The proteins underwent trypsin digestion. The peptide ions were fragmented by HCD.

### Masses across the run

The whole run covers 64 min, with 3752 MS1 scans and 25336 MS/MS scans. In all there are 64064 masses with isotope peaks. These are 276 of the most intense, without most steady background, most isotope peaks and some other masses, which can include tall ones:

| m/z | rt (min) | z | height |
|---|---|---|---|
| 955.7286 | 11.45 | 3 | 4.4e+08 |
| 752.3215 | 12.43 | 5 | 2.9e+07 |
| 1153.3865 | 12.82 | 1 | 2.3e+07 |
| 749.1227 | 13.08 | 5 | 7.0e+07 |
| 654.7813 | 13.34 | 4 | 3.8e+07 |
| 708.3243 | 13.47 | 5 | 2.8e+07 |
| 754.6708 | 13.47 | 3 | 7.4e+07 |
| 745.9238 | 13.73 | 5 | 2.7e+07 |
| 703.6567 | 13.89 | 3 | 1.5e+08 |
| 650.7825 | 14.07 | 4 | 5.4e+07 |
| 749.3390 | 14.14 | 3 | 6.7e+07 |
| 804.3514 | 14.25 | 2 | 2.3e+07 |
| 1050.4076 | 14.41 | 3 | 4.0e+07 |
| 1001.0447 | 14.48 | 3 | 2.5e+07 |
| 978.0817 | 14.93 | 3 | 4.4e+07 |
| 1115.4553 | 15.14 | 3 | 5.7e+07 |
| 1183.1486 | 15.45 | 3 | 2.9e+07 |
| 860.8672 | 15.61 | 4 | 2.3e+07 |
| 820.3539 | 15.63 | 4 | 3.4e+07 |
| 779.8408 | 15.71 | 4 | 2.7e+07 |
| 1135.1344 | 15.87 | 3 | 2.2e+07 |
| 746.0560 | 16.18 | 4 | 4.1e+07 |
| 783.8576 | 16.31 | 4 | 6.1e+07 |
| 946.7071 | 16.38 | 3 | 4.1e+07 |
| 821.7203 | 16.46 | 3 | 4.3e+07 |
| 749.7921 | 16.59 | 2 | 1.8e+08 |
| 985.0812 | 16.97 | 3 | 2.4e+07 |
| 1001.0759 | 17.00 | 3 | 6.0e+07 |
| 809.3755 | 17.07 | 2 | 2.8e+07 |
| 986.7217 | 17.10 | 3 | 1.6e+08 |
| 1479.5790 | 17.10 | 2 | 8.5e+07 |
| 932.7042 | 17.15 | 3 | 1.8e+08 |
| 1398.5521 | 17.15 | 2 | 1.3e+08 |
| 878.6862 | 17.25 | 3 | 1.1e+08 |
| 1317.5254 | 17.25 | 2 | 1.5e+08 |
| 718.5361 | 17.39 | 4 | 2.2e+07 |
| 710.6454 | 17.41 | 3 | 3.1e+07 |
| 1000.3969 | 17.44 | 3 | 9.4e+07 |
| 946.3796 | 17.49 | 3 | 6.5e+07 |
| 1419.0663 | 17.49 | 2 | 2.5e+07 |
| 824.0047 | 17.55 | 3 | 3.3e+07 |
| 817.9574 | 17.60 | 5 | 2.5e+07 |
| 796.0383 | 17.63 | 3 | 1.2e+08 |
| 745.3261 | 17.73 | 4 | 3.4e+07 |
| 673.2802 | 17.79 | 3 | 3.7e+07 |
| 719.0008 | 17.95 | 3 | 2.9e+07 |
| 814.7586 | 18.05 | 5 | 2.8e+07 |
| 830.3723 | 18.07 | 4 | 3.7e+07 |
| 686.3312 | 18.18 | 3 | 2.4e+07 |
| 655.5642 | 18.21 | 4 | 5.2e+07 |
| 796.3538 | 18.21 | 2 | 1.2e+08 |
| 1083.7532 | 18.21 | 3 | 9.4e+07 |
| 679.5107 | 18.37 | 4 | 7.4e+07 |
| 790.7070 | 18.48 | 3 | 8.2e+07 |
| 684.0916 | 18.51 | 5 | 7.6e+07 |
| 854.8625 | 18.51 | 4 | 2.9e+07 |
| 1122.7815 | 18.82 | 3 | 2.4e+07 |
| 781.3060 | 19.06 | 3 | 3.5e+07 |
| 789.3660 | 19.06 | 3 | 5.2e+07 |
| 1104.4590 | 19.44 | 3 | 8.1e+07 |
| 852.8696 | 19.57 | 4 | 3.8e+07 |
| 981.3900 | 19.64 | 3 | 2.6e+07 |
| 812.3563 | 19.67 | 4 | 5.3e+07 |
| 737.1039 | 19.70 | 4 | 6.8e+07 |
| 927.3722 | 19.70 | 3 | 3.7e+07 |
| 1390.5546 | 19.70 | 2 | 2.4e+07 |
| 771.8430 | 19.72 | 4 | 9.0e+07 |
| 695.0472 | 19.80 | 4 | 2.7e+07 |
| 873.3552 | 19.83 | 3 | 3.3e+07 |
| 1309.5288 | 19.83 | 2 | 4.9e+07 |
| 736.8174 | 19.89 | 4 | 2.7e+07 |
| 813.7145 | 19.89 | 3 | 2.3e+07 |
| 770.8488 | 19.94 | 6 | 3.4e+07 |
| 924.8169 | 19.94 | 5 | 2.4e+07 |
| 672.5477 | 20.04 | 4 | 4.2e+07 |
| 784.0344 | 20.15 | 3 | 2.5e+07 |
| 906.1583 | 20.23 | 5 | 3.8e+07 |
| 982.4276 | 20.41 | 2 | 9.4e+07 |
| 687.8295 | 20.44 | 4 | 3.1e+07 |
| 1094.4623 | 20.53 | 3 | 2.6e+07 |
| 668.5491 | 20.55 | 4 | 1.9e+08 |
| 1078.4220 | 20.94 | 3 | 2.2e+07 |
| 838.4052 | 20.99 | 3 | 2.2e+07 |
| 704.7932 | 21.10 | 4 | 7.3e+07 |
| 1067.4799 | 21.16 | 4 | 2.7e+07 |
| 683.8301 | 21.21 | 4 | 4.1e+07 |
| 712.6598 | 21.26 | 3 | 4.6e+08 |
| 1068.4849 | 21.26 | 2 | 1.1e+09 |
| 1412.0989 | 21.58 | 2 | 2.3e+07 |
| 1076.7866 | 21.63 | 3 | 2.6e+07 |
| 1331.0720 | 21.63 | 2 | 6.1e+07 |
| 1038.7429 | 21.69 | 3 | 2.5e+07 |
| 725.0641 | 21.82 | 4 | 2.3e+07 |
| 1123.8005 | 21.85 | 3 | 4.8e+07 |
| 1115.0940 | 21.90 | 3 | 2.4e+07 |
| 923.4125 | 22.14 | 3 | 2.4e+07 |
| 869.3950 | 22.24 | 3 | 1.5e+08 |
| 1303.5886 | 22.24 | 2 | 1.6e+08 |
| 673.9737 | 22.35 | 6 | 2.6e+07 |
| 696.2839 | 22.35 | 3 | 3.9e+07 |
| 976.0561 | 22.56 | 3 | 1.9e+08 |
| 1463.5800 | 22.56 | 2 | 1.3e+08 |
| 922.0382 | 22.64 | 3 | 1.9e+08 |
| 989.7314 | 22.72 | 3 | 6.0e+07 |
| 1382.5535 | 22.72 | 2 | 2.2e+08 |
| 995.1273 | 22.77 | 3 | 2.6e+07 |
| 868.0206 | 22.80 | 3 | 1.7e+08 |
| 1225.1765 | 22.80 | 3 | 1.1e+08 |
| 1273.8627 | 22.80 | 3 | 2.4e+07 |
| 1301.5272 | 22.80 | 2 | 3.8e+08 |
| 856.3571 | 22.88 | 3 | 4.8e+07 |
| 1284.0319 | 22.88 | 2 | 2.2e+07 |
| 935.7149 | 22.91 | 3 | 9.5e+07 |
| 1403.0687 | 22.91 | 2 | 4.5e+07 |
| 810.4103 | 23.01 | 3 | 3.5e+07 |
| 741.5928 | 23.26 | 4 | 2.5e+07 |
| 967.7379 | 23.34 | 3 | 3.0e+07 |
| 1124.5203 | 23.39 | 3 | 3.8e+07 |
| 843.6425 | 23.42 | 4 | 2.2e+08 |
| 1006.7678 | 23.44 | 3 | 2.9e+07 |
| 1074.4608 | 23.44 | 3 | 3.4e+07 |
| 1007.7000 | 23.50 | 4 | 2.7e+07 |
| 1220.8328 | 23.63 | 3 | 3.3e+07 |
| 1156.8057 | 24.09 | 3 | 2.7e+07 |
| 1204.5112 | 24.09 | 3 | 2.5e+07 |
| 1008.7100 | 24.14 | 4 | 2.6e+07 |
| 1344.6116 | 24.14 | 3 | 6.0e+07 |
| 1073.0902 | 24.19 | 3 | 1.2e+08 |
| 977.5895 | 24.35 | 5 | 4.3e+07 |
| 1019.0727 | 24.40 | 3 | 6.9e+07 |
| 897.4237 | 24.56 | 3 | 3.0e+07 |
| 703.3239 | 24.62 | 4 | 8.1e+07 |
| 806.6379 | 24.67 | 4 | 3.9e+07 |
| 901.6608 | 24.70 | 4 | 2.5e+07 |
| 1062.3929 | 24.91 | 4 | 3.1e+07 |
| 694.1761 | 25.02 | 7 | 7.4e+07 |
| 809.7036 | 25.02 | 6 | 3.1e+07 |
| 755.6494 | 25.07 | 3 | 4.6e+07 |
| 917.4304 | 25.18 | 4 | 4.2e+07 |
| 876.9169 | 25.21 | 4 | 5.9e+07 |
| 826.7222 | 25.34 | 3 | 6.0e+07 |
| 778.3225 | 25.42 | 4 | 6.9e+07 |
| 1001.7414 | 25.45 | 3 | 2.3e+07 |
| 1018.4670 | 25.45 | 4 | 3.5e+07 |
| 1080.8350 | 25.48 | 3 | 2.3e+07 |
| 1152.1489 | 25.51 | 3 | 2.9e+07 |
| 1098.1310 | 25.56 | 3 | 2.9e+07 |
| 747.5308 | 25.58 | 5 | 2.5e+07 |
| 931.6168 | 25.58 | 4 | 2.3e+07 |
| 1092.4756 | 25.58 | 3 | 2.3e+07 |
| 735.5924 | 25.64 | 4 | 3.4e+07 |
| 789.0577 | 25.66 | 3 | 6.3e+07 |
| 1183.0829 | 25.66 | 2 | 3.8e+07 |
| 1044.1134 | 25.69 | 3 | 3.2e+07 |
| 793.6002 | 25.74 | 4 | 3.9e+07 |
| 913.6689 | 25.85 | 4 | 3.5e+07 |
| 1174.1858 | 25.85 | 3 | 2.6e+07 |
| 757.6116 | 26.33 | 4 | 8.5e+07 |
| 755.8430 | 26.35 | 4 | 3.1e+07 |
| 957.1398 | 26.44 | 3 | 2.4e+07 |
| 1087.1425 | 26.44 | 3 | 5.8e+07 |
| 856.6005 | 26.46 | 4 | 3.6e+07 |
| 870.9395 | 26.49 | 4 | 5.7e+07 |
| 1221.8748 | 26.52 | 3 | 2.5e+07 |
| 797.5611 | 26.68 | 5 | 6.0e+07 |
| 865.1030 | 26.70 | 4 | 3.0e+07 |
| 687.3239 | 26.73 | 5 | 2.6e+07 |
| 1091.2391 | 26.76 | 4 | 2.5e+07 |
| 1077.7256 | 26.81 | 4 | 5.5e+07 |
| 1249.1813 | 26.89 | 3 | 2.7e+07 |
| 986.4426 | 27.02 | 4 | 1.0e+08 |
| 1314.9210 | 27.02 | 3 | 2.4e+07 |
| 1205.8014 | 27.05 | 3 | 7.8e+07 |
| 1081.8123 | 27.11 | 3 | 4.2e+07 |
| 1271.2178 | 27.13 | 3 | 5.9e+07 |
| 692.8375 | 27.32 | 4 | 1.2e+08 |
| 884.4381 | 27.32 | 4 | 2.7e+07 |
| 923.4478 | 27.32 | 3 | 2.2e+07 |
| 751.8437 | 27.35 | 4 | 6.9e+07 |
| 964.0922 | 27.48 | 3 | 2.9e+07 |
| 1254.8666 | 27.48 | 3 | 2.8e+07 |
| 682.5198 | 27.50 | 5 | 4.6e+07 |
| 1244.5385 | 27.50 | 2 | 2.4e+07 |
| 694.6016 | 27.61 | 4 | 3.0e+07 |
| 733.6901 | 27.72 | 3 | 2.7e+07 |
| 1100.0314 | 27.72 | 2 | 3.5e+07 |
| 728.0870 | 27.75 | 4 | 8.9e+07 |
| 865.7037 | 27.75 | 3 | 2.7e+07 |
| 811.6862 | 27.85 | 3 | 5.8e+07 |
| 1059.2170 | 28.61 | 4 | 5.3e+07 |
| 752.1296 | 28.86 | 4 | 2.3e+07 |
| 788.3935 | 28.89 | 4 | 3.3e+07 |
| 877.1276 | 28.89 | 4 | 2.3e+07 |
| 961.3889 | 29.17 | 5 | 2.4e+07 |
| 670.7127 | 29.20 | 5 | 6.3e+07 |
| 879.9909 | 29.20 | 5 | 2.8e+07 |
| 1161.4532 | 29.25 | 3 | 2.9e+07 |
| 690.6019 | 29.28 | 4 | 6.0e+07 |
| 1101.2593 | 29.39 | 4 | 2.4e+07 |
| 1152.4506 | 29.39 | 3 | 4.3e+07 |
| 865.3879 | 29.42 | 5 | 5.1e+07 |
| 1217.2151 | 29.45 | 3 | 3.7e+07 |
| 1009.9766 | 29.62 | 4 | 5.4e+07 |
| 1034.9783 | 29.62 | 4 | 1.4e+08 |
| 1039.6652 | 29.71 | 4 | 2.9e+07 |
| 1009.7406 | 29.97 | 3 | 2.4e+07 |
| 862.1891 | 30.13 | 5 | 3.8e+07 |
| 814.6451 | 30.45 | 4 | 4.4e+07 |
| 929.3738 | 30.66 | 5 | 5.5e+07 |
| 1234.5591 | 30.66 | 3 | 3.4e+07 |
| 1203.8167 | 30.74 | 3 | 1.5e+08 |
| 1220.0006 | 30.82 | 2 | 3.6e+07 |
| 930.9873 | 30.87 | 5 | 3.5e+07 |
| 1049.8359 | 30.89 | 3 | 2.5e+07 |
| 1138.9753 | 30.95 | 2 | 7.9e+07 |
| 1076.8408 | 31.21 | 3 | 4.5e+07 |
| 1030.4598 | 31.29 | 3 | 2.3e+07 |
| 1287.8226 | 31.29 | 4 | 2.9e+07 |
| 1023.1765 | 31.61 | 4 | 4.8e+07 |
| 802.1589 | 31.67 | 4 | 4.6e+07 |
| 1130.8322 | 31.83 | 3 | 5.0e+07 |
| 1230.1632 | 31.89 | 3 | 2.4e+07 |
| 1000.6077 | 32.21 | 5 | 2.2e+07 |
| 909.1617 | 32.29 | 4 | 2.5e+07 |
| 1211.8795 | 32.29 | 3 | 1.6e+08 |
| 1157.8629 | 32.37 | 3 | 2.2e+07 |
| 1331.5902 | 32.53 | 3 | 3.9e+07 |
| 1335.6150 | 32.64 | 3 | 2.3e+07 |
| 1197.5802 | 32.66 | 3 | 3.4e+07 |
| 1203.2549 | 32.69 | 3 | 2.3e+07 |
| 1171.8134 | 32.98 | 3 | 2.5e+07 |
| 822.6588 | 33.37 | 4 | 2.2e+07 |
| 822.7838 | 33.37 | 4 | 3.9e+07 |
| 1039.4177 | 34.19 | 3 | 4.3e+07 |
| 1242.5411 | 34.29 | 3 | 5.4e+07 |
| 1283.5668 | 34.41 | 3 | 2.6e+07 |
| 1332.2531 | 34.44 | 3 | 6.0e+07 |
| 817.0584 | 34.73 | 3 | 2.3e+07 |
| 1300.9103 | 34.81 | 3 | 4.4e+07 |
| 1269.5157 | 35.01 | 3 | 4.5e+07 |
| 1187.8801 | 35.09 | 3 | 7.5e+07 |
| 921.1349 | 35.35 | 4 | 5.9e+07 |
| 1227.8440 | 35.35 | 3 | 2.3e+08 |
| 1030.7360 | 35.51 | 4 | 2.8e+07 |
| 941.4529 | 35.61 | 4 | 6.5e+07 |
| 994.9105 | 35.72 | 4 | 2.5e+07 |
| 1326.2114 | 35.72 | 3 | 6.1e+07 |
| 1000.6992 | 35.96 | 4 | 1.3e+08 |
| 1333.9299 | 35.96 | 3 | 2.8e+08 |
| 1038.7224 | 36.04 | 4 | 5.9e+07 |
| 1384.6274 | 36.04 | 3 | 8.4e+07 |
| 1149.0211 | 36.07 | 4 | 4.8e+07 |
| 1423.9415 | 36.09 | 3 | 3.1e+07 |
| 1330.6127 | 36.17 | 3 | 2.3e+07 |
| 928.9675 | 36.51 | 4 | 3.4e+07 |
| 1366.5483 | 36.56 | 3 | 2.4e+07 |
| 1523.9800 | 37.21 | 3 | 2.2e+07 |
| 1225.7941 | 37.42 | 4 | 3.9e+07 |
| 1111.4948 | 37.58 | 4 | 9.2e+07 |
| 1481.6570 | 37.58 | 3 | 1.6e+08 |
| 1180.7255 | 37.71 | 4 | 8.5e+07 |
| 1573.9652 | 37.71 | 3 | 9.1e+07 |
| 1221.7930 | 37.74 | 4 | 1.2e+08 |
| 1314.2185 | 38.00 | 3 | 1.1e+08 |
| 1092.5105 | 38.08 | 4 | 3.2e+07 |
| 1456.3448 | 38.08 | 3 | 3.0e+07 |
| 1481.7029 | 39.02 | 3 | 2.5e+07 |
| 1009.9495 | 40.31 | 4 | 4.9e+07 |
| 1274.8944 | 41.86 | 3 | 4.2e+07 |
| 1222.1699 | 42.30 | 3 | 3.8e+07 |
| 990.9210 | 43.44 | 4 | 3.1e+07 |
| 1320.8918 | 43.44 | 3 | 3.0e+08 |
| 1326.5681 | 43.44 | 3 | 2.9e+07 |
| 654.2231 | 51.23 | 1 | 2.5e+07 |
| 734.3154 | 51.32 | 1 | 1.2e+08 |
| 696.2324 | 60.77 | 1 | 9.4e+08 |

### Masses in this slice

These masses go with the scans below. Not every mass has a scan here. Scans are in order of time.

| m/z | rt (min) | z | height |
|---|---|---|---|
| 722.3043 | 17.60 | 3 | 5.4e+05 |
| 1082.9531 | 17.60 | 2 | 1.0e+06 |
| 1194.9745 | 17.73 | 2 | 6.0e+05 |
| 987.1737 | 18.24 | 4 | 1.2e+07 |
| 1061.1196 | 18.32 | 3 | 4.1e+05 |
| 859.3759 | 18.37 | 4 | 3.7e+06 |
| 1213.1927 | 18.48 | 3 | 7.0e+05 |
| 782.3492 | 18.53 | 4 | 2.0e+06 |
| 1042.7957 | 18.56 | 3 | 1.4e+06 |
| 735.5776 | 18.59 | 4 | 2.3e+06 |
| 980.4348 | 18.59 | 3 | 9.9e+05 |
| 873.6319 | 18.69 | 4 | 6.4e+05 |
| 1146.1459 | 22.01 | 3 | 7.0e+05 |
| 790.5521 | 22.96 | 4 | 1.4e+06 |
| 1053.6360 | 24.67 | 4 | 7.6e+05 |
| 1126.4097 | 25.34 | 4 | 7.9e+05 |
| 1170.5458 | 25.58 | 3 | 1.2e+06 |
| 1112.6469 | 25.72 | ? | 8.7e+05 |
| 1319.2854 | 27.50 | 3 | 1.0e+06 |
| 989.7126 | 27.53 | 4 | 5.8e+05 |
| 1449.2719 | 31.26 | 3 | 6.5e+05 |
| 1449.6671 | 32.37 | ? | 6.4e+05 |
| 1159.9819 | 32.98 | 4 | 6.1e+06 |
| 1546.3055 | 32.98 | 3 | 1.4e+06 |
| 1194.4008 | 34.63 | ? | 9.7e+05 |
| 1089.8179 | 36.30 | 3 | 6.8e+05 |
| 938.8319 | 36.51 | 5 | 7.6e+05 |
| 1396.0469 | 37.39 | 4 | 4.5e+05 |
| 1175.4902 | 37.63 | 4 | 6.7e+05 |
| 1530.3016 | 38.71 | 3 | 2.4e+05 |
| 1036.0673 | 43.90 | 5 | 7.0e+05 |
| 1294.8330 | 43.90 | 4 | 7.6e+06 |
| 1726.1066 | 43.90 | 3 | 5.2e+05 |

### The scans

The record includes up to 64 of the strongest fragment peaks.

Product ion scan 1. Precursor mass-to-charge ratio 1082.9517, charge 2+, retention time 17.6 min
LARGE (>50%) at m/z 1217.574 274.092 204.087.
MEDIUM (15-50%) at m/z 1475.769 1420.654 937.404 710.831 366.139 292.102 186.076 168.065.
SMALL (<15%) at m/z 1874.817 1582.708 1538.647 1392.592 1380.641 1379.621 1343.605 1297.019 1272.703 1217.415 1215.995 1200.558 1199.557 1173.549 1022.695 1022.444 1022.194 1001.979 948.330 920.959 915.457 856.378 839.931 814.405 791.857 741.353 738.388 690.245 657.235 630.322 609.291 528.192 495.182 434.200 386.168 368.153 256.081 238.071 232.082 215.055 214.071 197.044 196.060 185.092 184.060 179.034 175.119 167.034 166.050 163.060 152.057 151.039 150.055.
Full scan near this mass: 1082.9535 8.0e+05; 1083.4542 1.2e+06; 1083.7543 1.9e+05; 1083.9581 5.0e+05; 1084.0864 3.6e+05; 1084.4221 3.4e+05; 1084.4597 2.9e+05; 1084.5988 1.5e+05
Best candidate: GSGTTPSPVSGDR plus O-linked sugar of composition HexNAc1Hex1NeuAc2 (+947.323 Da), site not determined [fairly confident, 90%]
Marked peaks: [(1217.574, "Y0"), (204.087, "HexNAc"), (274.092, "NeuAc-H2O"), (366.139, "HexHexNAc"), (168.065, "HexNAc-2H2O"), (186.076, "HexNAc-H2O"), (710.831, "Y1++"), (292.102, "NeuAc"), (1420.654, "Y1"), (814.405, "y_8"), (609.291, "Y0++"), (657.235, "HexHexNAcNeuAc"), (175.119, "y_1"), (386.168, "b_5-H2O"), (630.322, "y_6"), (434.200, "y_4"), (915.457, "y_9"), (185.092, "int. PS")]

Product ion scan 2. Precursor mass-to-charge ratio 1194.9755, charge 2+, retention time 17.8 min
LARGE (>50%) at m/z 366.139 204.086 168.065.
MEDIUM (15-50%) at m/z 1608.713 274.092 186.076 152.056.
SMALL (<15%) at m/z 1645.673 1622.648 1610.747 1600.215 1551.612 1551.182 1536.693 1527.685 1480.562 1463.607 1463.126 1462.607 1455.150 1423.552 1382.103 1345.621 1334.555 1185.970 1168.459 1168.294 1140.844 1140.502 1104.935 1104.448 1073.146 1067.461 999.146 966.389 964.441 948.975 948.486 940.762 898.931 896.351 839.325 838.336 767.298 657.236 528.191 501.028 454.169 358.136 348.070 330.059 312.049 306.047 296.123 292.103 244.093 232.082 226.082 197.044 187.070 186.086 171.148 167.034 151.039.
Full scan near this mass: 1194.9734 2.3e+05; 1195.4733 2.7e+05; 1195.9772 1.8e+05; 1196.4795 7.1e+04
Best candidate: TDNAGDQHGGGGGGGGGAGAAGGGGGGENY [fairly confident, 90%]
Marked peaks: [(1185.970, "prec-H2O++"), (1423.552, "b_18"), (1104.448, "b_29++"), (1551.612, "b_20"), (1622.648, "b_21"), (767.298, "y_9"), (838.336, "y_10"), (296.123, "y_2"), (1480.562, "b_19"), (966.389, "y_12"), (839.325, "b_8"), (896.351, "b_9")]

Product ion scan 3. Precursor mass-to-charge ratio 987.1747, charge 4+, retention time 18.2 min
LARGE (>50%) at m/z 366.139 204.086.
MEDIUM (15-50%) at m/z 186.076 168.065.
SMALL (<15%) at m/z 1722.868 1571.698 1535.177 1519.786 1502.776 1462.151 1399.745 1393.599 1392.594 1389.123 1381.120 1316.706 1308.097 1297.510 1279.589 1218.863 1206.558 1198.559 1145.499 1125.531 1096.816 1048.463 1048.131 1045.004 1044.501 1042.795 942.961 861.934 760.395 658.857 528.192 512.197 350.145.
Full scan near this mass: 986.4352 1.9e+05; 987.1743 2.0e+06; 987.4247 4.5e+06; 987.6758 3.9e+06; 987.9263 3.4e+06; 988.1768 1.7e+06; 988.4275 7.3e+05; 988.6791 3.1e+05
Best candidate: none found

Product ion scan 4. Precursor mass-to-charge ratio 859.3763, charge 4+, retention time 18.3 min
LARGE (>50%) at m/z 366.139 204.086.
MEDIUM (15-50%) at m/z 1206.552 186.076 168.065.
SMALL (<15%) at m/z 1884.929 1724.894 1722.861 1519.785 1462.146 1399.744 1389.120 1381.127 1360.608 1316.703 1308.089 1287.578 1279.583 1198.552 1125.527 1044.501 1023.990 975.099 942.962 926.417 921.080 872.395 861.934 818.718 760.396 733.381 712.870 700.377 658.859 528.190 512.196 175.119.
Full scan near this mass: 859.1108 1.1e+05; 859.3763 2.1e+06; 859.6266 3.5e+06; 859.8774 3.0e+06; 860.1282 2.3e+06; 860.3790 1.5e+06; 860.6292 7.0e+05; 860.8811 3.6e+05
Best candidate: none found

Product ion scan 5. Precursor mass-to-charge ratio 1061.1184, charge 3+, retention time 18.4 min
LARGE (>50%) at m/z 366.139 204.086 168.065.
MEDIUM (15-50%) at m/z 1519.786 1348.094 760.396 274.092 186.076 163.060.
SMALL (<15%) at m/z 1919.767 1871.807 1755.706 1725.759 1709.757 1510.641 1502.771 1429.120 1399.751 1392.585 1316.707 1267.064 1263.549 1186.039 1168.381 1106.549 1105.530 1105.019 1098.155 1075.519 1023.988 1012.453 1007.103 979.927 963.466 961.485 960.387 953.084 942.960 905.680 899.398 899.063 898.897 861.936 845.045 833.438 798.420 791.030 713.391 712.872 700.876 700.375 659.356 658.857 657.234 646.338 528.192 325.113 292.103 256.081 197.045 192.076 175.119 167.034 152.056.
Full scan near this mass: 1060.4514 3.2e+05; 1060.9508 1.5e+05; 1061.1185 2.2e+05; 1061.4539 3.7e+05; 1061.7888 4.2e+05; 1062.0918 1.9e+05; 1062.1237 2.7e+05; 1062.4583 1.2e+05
Best candidate: KLNYTLSQGHR, glycosylated (about 1865 Da of glycan, composition uncertain) [fairly confident, 90%]
Marked peaks: [(204.086, "HexNAc"), (366.139, "HexHexNAc"), (168.065, "HexNAc-2H2O"), (186.076, "HexNAc-H2O"), (1519.786, "Y1"), (760.396, "Y1++"), (1105.530, "Y5++ iso1"), (1023.988, "Y4++"), (942.960, "Y3++"), (861.936, "Y2++"), (1105.019, "Y5++"), (528.192, "Hex2HexNAc"), (1316.707, "Y0"), (659.356, "Y0++ iso1"), (1075.519, "y_9"), (658.857, "Y0++"), (798.420, "y_7"), (175.119, "y_1"), (961.485, "y_8")]

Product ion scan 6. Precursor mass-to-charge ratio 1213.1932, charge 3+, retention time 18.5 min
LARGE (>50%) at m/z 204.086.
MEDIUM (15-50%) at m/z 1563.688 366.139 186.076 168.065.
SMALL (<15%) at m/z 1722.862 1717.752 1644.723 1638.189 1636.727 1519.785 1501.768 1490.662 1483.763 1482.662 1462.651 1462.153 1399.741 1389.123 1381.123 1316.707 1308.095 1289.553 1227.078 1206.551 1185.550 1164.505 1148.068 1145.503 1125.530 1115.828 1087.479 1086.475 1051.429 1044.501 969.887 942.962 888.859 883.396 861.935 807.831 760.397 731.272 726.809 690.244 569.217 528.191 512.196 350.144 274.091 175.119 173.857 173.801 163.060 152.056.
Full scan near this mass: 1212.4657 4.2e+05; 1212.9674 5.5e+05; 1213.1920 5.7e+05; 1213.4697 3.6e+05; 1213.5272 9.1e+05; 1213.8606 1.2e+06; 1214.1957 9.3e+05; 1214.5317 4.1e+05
Best candidate: unidentified

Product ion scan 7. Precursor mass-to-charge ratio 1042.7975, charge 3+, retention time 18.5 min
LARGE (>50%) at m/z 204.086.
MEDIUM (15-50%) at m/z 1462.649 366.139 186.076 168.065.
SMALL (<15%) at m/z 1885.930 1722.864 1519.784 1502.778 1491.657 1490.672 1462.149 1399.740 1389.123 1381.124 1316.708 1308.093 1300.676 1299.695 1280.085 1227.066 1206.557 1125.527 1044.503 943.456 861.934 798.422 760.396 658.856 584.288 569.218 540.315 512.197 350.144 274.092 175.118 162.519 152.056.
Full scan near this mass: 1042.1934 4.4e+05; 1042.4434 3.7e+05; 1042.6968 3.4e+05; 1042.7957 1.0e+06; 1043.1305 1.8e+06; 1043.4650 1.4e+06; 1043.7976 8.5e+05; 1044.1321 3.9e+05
Best candidate: KLN(HexNAc5Hex4Fuc1)YTLSQGHR [fairly confident, 90%]
Marked peaks: [(204.086, "HexNAc"), (168.065, "HexNAc-2H2O"), (186.076, "HexNAc-H2O"), (366.139, "HexHexNAc"), (1519.784, "Y1"), (861.934, "Y2++"), (1722.864, "Y2"), (760.396, "Y1++"), (512.197, "HexHexNAcFuc"), (1316.708, "Y0"), (175.118, "y_1"), (584.288, "y_5"), (798.422, "y_7"), (658.856, "Y0++")]

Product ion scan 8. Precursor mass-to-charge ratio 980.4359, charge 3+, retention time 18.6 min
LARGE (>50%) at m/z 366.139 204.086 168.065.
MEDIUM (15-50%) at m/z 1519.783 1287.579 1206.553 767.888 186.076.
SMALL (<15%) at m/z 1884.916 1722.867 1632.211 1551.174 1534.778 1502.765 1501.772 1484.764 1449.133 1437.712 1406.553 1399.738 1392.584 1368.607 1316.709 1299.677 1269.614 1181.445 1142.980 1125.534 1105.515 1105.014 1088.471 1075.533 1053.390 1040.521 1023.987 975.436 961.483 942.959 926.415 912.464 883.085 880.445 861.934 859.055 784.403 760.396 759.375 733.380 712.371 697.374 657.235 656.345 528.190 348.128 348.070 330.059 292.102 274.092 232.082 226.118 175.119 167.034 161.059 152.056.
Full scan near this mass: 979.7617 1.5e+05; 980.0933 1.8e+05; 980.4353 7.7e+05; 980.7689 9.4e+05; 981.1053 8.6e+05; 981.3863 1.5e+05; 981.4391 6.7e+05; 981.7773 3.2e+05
Best candidate: KLNYTLSQGHR, glycosylated (about 1623 Da of glycan, composition uncertain) [fairly confident, 90%]
Marked peaks: [(204.086, "HexNAc"), (366.139, "HexHexNAc"), (168.065, "HexNAc-2H2O"), (186.076, "HexNAc-H2O"), (1519.783, "Y1"), (1023.987, "Y4++"), (1105.515, "Y5++ iso1"), (760.396, "Y1++"), (1105.014, "Y5++"), (175.119, "y_1"), (861.934, "Y2++"), (1884.916, "Y3"), (942.959, "Y3++"), (1316.709, "Y0"), (528.190, "Hex2HexNAc"), (1722.867, "Y2"), (1075.533, "y_9"), (697.374, "y_6"), (961.483, "y_8")]

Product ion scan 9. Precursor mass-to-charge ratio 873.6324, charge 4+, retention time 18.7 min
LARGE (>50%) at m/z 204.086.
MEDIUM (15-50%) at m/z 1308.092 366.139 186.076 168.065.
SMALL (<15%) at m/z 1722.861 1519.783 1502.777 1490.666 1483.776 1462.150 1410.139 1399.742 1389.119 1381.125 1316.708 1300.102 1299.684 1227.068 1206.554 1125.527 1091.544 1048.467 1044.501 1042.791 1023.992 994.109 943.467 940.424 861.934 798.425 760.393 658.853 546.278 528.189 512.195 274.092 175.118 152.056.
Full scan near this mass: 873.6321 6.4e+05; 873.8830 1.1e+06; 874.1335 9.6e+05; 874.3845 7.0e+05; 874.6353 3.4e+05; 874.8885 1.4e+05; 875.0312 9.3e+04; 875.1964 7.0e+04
Best candidate: KLN(HexNAc6Hex5Fuc1)YTLSQGHR [fairly confident, 90%]
Marked peaks: [(204.086, "HexNAc"), (366.139, "HexHexNAc"), (168.065, "HexNAc-2H2O"), (186.076, "HexNAc-H2O"), (1519.783, "Y1"), (861.934, "Y2++"), (512.195, "HexHexNAcFuc"), (1722.861, "Y2"), (760.393, "Y1++"), (1316.708, "Y0"), (528.189, "Hex2HexNAc"), (943.467, "y_8-H2O"), (658.853, "Y0++"), (175.118, "y_1"), (1023.992, "Y4++"), (798.425, "y_7")]

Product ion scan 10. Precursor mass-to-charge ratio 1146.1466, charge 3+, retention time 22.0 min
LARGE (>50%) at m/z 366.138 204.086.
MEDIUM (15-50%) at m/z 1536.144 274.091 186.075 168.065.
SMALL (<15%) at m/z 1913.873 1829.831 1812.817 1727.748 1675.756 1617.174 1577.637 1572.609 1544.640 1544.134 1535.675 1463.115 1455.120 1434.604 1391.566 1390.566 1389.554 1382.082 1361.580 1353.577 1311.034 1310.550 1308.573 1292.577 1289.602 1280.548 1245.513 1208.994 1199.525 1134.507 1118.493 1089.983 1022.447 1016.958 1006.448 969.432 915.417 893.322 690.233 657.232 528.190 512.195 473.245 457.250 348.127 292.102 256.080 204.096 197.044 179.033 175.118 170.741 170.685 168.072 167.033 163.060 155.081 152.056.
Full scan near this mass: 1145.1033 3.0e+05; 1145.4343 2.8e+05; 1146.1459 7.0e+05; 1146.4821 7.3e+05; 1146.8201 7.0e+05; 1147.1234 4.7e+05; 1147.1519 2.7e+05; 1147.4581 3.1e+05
Best candidate: none found

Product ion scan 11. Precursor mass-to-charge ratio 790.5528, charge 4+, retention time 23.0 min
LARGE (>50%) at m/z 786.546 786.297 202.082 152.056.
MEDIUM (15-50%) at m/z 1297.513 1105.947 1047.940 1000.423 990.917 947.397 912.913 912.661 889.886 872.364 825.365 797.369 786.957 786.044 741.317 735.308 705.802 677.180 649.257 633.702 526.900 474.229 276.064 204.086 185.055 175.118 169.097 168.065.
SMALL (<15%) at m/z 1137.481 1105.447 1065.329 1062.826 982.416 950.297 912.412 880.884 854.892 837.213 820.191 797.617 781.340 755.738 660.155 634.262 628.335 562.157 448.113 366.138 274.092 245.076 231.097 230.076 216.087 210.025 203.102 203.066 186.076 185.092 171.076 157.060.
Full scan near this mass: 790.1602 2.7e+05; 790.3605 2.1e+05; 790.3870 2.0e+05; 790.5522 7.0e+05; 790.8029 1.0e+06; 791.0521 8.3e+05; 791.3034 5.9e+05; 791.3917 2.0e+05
Best candidate: C(cam)DGDNDC(cam)LDNSDEAPALC(cam)HQHTC(cam)PSDR [confident, 99%]
Marked peaks: [(786.546, "prec-NH3++++ iso1"), (786.297, "prec-NH3++++"), (202.082, "int. NS"), (526.900, "y_13+++"), (175.118, "y_1"), (825.365, "y_14++"), (872.364, "y_7"), (947.397, "y_16++"), (735.308, "y_6"), (169.097, "int. AP"), (185.055, "int. SD-H2O"), (677.180, "b_6"), (786.044, "prec-H2O++++"), (474.229, "y_4"), (1000.423, "y_8"), (276.064, "b_2"), (889.886, "y_15++"), (705.802, "y_11++"), (990.917, "y_17++"), (1105.947, "y_19++ iso1"), (741.317, "y_12++"), (1047.940, "y_18++"), (649.257, "y_10++"), (1297.513, "y_10"), (1137.481, "y_9"), (634.262, "y_5"), (230.076, "int. DN"), (448.113, "b_4"), (562.157, "b_5"), (781.340, "y_13-NH3++"), (837.213, "b_7"), (1065.329, "b_9"), (245.076, "int. DE"), (950.297, "b_8"), (880.884, "y_15-H2O++"), (660.155, "b_6-NH3"), (820.191, "b_7-NH3"), (185.092, "int. PS"), (203.066, "int. SD"), (1105.447, "y_19++"), (982.416, "y_8-H2O")]

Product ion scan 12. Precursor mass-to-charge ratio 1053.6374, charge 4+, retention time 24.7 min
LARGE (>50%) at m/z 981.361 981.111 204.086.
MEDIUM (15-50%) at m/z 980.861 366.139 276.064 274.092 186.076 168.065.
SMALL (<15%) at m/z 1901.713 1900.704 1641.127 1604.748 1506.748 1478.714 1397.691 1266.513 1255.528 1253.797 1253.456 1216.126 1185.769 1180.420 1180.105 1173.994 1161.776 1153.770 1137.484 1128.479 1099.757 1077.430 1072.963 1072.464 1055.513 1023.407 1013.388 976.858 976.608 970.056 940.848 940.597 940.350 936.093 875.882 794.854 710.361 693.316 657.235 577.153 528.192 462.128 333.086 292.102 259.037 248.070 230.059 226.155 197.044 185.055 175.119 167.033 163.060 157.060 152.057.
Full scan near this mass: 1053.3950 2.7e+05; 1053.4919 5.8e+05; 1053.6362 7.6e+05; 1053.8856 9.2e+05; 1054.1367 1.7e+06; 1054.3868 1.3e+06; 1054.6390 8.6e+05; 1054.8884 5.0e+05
Best candidate: unknown

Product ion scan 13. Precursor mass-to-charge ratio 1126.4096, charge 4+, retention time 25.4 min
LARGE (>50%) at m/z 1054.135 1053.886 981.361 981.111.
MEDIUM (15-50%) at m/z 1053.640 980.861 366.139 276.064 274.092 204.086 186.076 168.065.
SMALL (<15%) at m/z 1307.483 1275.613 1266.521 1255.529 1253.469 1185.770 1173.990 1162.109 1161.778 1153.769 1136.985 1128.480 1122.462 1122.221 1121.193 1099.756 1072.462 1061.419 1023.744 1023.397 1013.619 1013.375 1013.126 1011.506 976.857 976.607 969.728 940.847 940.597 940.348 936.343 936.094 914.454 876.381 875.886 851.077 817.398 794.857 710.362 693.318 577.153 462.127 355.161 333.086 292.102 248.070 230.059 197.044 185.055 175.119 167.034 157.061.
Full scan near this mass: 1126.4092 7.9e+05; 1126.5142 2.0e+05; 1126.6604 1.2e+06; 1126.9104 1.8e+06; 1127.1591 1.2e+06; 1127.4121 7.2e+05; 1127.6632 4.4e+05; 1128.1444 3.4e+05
Best candidate: unassigned

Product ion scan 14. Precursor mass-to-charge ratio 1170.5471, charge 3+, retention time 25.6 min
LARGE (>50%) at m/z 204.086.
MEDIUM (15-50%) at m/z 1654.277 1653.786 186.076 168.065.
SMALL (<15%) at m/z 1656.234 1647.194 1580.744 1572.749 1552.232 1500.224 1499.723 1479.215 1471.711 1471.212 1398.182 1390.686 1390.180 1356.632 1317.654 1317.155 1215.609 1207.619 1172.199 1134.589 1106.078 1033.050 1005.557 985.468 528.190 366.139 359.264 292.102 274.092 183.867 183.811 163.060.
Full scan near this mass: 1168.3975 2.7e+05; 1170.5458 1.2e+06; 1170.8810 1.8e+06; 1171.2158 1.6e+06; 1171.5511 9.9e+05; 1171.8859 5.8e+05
Best candidate: none found

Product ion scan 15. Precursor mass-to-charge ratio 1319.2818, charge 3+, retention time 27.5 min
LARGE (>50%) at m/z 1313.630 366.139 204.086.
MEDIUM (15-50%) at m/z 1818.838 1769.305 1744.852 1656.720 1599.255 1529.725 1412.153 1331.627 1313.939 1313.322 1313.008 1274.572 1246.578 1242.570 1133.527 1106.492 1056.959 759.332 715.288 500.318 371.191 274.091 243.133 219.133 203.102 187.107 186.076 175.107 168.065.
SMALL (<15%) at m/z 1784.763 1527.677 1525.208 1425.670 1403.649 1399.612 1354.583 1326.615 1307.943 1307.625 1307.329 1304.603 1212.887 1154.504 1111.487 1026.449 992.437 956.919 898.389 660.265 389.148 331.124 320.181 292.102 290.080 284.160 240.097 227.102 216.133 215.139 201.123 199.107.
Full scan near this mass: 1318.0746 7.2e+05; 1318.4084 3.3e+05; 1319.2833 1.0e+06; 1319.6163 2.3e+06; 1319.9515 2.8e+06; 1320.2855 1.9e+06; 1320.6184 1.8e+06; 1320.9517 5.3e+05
Best candidate: LEQC(cam)EVPEREEQEQQAEVSKPTPTPEGTSQDVTTV [confident, 99%]
Marked peaks: [(759.332, "b_6"), (1529.725, "y_15"), (203.102, "int. TT"), (1133.527, "y_11"), (219.133, "y_2"), (1106.492, "b_18++"), (1599.255, "y_29++"), (1656.720, "b_13"), (1412.153, "b_24++"), (1818.838, "b_32++"), (1056.959, "b_17++"), (187.107, "int. VS"), (243.133, "b_2"), (371.191, "b_3"), (1769.305, "b_31++"), (1744.852, "y_17"), (175.107, "int. TT-CO"), (1331.627, "y_13"), (215.139, "a_2"), (320.181, "y_3"), (1527.677, "b_12"), (660.265, "b_5"), (199.107, "int. PT"), (331.124, "int. SQD"), (992.437, "b_16++"), (1304.603, "b_22-NH3++"), (227.102, "int. PE"), (201.123, "y_2-H2O"), (1525.208, "b_26++"), (1399.612, "b_11"), (389.148, "int. C(cam)EV"), (290.080, "int. C(cam)E"), (216.133, "int. SK"), (1403.649, "b_24-NH3++"), (1784.763, "b_14"), (956.919, "b_15++")]

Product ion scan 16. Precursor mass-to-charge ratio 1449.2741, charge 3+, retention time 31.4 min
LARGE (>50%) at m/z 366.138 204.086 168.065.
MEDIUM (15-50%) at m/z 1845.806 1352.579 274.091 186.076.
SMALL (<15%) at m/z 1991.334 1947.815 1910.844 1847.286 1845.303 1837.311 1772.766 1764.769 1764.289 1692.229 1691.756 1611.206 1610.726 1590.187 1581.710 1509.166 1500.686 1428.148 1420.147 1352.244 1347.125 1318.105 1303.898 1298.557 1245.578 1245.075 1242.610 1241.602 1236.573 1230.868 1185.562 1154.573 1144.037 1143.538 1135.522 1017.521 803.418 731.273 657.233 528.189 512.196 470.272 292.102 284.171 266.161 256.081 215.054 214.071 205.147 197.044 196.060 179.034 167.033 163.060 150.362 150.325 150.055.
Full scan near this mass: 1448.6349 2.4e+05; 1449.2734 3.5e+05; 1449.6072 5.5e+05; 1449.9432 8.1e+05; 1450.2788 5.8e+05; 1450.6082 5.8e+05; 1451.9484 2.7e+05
Best candidate: C(cam)GLSQSQGN(HexNAc4Hex5Fuc1NeuAc1)LSHVDWFSVHK [fairly confident, 90%]
Marked peaks: [(204.086, "HexNAc"), (366.138, "HexHexNAc"), (168.065, "HexNAc-2H2O"), (274.091, "NeuAc-H2O"), (186.076, "HexNAc-H2O"), (292.102, "NeuAc"), (1245.578, "Y1++ iso1"), (657.233, "HexHexNAcNeuAc"), (1245.075, "Y1++"), (528.189, "Hex2HexNAc"), (284.171, "y_2"), (1144.037, "Y0++ iso1"), (1318.105, "Y1+Fuc++"), (512.196, "HexHexNAcFuc"), (803.418, "y_6"), (1143.538, "Y0++"), (266.161, "y_2-H2O"), (1242.610, "y_10 iso1"), (1241.602, "y_10"), (1154.573, "y_9"), (1017.521, "y_8"), (470.272, "y_4")]

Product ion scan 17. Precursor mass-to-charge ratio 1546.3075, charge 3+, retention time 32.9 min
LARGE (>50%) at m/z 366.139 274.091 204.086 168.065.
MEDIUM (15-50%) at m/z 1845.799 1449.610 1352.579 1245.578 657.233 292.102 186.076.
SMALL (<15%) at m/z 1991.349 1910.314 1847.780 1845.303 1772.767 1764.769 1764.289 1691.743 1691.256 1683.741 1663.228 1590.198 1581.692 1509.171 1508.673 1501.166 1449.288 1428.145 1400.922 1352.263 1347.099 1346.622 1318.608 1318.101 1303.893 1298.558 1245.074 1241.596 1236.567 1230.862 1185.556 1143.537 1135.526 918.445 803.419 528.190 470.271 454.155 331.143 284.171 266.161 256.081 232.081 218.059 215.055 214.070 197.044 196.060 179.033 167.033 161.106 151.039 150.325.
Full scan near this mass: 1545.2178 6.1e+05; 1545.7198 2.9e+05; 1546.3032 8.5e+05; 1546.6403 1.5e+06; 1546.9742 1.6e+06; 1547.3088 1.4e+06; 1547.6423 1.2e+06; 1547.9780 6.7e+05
Best candidate: C(cam)GLSQSQGN(HexNAc4Hex5Fuc1NeuAc2)LSHVDWFSVHK [fairly confident, 90%]
Marked peaks: [(204.086, "HexNAc"), (366.139, "HexHexNAc"), (168.065, "HexNAc-2H2O"), (274.091, "NeuAc-H2O"), (186.076, "HexNAc-H2O"), (292.102, "NeuAc"), (1245.578, "Y1++ iso1"), (657.233, "HexHexNAcNeuAc"), (1245.074, "Y1++"), (1318.608, "Y1+Fuc++ iso1"), (1509.171, "Y4++ iso1"), (284.171, "y_2"), (803.419, "y_6"), (528.190, "Hex2HexNAc"), (1508.673, "Y4++"), (1318.101, "Y1+Fuc++"), (1143.537, "Y0++"), (1346.622, "Y2++"), (266.161, "y_2-H2O"), (918.445, "y_7"), (1241.596, "y_10"), (331.143, "b_3"), (218.059, "b_2"), (470.271, "y_4")]

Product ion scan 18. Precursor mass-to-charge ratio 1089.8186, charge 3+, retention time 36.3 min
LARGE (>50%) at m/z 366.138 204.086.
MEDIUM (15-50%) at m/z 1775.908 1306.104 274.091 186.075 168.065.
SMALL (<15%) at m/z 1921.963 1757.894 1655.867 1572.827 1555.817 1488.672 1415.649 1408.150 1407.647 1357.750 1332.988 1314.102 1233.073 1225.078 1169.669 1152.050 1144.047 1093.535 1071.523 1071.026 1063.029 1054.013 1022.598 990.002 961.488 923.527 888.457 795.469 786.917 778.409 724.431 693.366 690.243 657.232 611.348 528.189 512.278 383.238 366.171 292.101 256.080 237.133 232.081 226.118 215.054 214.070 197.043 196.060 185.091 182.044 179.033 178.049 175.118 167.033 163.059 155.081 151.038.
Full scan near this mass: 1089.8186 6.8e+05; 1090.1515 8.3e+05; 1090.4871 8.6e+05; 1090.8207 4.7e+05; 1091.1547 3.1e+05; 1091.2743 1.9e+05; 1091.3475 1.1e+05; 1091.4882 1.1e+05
Best candidate: TN(HexNAc3Hex4Fuc1NeuAc1)STFVQALVEHVK [fairly confident, 90%]
Marked peaks: [(204.086, "HexNAc"), (366.138, "HexHexNAc"), (168.065, "HexNAc-2H2O"), (274.091, "NeuAc-H2O"), (186.075, "HexNAc-H2O"), (1775.908, "Y1"), (292.101, "NeuAc"), (657.232, "HexHexNAcNeuAc"), (888.457, "Y1++"), (1233.073, "Y5++"), (1152.050, "Y4++"), (528.189, "Hex2HexNAc"), (1572.827, "Y0"), (1921.963, "Y1+Fuc"), (990.002, "Y2++"), (795.469, "y_7"), (512.278, "y_4"), (1071.523, "Y3++ iso1"), (961.488, "Y1+Fuc++"), (1063.029, "Y2+Fuc++"), (1022.598, "y_9"), (724.431, "y_6"), (786.917, "Y0++"), (923.527, "y_8"), (611.348, "y_5"), (1169.669, "y_10"), (1071.026, "Y3++"), (1357.750, "y_12"), (383.238, "y_3"), (237.133, "int. HV")]

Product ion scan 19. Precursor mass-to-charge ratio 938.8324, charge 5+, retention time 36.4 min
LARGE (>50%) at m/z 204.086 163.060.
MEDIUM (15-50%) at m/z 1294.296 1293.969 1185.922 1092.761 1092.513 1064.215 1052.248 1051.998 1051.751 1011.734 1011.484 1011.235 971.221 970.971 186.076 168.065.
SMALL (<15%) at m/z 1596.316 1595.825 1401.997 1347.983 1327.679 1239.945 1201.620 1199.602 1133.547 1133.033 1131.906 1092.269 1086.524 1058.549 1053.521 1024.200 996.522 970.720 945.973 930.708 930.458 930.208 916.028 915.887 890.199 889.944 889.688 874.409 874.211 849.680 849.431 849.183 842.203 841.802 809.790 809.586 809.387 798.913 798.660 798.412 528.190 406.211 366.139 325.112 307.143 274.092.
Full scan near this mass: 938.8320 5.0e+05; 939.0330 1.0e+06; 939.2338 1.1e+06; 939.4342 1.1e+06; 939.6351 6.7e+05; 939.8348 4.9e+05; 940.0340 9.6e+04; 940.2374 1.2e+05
Best candidate: APPRNYSVIVMFTALQLHRQC(cam)VVC(cam)K with an N-glycan of about 1703 Da, composition not settled [fairly confident, 90%]
Marked peaks: [(204.086, "HexNAc"), (1294.296, "Y5+++ iso1"), (1064.215, "Y1+++"), (970.971, "Y5++++ iso1"), (971.221, "Y5++++ iso2"), (168.065, "HexNAc-2H2O"), (1185.922, "Y3+++"), (1293.969, "Y5+++"), (186.076, "HexNAc-H2O"), (1239.945, "Y4+++"), (970.720, "Y5++++"), (930.708, "Y4++++ iso2"), (1131.906, "Y2+++"), (930.458, "Y4++++ iso1"), (366.139, "HexHexNAc"), (889.944, "Y3++++ iso1"), (307.143, "y_2"), (1595.825, "y_13-NH3"), (849.680, "Y2++++ iso2"), (849.431, "Y2++++ iso1"), (890.199, "Y3++++ iso2"), (930.208, "Y4++++"), (798.913, "y_13-NH3++ iso1"), (1086.524, "y_8"), (945.973, "y_15++"), (996.522, "Y0+++"), (1199.602, "y_9"), (798.412, "y_13-NH3++"), (849.183, "Y2++++"), (889.688, "Y3++++"), (406.211, "y_3"), (1327.679, "y_10"), (528.190, "Hex2HexNAc")]

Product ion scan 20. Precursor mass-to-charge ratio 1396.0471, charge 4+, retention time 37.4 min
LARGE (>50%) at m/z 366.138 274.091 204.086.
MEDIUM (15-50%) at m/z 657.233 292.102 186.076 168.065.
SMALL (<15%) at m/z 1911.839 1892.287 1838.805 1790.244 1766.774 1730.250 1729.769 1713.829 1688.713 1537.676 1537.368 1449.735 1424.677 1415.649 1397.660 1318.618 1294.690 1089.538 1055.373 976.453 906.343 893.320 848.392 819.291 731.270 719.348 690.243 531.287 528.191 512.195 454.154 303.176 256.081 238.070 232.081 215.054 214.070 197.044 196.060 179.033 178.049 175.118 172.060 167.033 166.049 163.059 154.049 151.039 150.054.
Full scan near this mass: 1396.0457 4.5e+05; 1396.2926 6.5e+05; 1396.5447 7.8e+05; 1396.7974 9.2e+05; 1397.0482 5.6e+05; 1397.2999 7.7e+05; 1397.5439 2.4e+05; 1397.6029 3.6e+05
Best candidate: none found

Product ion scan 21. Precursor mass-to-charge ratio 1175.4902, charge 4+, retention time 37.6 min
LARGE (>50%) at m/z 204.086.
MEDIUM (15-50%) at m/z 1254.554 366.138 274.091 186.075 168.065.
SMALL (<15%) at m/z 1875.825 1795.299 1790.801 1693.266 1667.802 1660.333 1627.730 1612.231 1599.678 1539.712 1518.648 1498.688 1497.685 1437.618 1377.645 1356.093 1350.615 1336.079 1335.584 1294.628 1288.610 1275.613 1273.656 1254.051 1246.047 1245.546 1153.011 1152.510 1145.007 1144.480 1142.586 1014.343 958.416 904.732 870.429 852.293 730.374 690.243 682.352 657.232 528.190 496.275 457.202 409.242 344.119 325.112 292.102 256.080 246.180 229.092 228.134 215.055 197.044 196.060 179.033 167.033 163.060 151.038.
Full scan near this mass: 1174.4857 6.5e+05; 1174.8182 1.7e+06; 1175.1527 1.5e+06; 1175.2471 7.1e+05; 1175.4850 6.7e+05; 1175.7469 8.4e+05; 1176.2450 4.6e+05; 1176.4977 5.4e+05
Best candidate: INNDFNYEFYNSTWSYVK with an N-glycan of about 2394 Da, composition not settled, taking the precursor as the M+1 isotope peak [fairly confident, 90%]
Marked peaks: [(204.086, "HexNAc"), (366.138, "HexHexNAc"), (168.065, "HexNAc-2H2O"), (186.075, "HexNAc-H2O"), (528.190, "Hex2HexNAc"), (1254.051, "Y1++"), (496.275, "y_4"), (228.134, "b_2"), (682.352, "y_5"), (409.242, "y_3"), (246.180, "y_2"), (457.202, "b_4"), (870.429, "y_7"), (229.092, "int. NN"), (1152.510, "Y0++"), (344.119, "int. NND")]

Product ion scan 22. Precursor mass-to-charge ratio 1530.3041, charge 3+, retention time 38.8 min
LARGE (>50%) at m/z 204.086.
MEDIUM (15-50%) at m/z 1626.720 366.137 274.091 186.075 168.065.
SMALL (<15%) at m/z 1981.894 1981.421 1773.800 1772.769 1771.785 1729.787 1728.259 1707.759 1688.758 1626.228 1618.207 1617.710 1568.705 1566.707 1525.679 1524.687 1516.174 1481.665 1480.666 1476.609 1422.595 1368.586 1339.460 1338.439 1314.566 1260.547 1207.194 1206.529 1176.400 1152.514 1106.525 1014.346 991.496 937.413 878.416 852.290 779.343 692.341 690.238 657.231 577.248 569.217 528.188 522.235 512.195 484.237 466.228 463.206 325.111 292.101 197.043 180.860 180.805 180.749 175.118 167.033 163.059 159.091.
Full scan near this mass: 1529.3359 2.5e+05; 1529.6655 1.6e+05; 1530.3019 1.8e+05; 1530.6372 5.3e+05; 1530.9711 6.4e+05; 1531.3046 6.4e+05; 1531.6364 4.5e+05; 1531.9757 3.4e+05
Best candidate: MKFDGLWIDMNEPSSFVNGTTTNQC(cam)R carrying about 1541 Da of N-glycan of unsettled composition [fairly confident, 90%]
Marked peaks: [(204.086, "HexNAc"), (366.137, "HexHexNAc"), (1626.720, "Y1++ iso1"), (168.065, "HexNAc-2H2O"), (186.075, "HexNAc-H2O"), (1626.228, "Y1++"), (528.188, "Hex2HexNAc"), (1524.687, "Y0++"), (937.413, "y_8"), (991.496, "b_8"), (1106.525, "b_9"), (878.416, "b_7"), (1568.705, "y_14"), (175.118, "y_1"), (692.341, "b_6"), (159.091, "imm W"), (779.343, "y_6"), (463.206, "y_3"), (577.248, "y_4"), (522.235, "b_4")]

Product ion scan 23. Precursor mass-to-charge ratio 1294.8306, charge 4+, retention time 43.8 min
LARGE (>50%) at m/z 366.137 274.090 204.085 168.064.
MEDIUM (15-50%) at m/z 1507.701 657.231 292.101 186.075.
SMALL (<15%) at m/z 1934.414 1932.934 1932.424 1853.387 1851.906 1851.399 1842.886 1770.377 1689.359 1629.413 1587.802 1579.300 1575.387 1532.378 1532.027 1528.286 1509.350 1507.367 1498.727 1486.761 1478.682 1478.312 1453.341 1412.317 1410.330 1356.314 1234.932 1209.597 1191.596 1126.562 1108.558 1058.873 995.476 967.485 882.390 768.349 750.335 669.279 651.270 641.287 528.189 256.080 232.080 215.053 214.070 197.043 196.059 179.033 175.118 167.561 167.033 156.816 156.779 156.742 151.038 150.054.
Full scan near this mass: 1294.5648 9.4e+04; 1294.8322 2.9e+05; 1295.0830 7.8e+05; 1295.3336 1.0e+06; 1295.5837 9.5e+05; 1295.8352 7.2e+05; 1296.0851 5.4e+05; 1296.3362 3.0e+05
Best candidate: ESVTDHVNLITPLEKPLQN(HexNAc4Hex5NeuAc2)FTLC(cam)FR [fairly confident, 90%]
Marked peaks: [(204.085, "HexNAc"), (366.137, "HexHexNAc"), (274.090, "NeuAc-H2O"), (168.064, "HexNAc-2H2O"), (657.231, "HexHexNAcNeuAc"), (186.075, "HexNAc-H2O"), (292.101, "NeuAc"), (1851.906, "Y4++ iso1"), (1932.934, "Y5++ iso1"), (1587.802, "Y1++"), (1851.399, "Y4++"), (1058.873, "Y1+++"), (669.279, "b_6"), (768.349, "b_7"), (882.390, "b_8"), (995.476, "b_9"), (528.189, "Hex2HexNAc"), (1108.558, "b_10"), (1932.424, "Y5++"), (1770.377, "Y3++"), (1209.597, "b_11"), (641.287, "a_6"), (1191.596, "b_11-H2O"), (651.270, "b_6-H2O"), (1126.562, "Y2+++"), (967.485, "a_9"), (175.118, "y_1"), (750.335, "b_7-H2O")]

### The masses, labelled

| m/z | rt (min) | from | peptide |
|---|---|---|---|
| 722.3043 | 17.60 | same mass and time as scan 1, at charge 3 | GSGTTPSPVSGDR with O-linked sugar of composition HexNAc1Hex1NeuAc2 (+947.323 Da); the site is not settled |
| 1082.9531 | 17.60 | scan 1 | GSGTTPSPVSGDR, carrying O-linked sugar of composition HexNAc1Hex1NeuAc2 (+947.323 Da) at an undetermined site |
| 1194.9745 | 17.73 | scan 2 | TDNAGDQHGGGGGGGGGAGAAGGGGGGENY |
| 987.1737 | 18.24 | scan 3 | not assigned |
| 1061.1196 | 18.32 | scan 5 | KLNYTLSQGHR plus an N-glycan near 1865 Da; its composition is open |
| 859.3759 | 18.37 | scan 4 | not assigned |
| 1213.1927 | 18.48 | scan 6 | not assigned |
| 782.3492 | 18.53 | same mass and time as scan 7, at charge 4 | KLN(HexNAc5Hex4Fuc1)YTLSQGHR |
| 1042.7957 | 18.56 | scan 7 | KLN(HexNAc5Hex4Fuc1)YTLSQGHR |
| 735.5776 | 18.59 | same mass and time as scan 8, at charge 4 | KLNYTLSQGHR with an N-glycan of about 1623 Da, composition not settled |
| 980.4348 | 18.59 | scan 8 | KLNYTLSQGHR, glycosylated (about 1623 Da of glycan, composition uncertain) |
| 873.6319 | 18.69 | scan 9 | KLN(HexNAc6Hex5Fuc1)YTLSQGHR |
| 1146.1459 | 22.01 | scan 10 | not assigned |
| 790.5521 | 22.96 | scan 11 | C(cam)DGDNDC(cam)LDNSDEAPALC(cam)HQHTC(cam)PSDR |
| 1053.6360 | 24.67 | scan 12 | not assigned |
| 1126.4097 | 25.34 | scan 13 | not assigned |
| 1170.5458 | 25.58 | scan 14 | not assigned |
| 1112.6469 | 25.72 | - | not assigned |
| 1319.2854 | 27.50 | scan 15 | LEQC(cam)EVPEREEQEQQAEVSKPTPTPEGTSQDVTTV |
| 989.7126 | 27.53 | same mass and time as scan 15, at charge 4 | LEQC(cam)EVPEREEQEQQAEVSKPTPTPEGTSQDVTTV |
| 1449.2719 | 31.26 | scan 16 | C(cam)GLSQSQGN(HexNAc4Hex5Fuc1NeuAc1)LSHVDWFSVHK |
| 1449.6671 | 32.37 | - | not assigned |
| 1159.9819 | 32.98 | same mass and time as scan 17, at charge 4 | C(cam)GLSQSQGN(HexNAc4Hex5Fuc1NeuAc2)LSHVDWFSVHK |
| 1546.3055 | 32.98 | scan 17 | C(cam)GLSQSQGN(HexNAc4Hex5Fuc1NeuAc2)LSHVDWFSVHK |
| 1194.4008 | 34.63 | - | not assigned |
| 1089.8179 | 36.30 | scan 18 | TN(HexNAc3Hex4Fuc1NeuAc1)STFVQALVEHVK |
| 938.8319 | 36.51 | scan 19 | APPRNYSVIVMFTALQLHRQC(cam)VVC(cam)K carrying about 1703 Da of N-glycan of unsettled composition |
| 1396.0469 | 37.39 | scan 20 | not assigned |
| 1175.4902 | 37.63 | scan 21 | INNDFNYEFYNSTWSYVK plus an N-glycan near 2394 Da; its composition is open, taking the precursor as the M+1 isotope peak |
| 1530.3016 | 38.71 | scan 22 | MKFDGLWIDMNEPSSFVNGTTTNQC(cam)R, glycosylated (about 1541 Da of glycan, composition uncertain) |
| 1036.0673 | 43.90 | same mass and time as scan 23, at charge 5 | ESVTDHVNLITPLEKPLQN(HexNAc4Hex5NeuAc2)FTLC(cam)FR |
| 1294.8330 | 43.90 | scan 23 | ESVTDHVNLITPLEKPLQN(HexNAc4Hex5NeuAc2)FTLC(cam)FR |
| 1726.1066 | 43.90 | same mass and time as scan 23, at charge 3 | ESVTDHVNLITPLEKPLQN(HexNAc4Hex5NeuAc2)FTLC(cam)FR |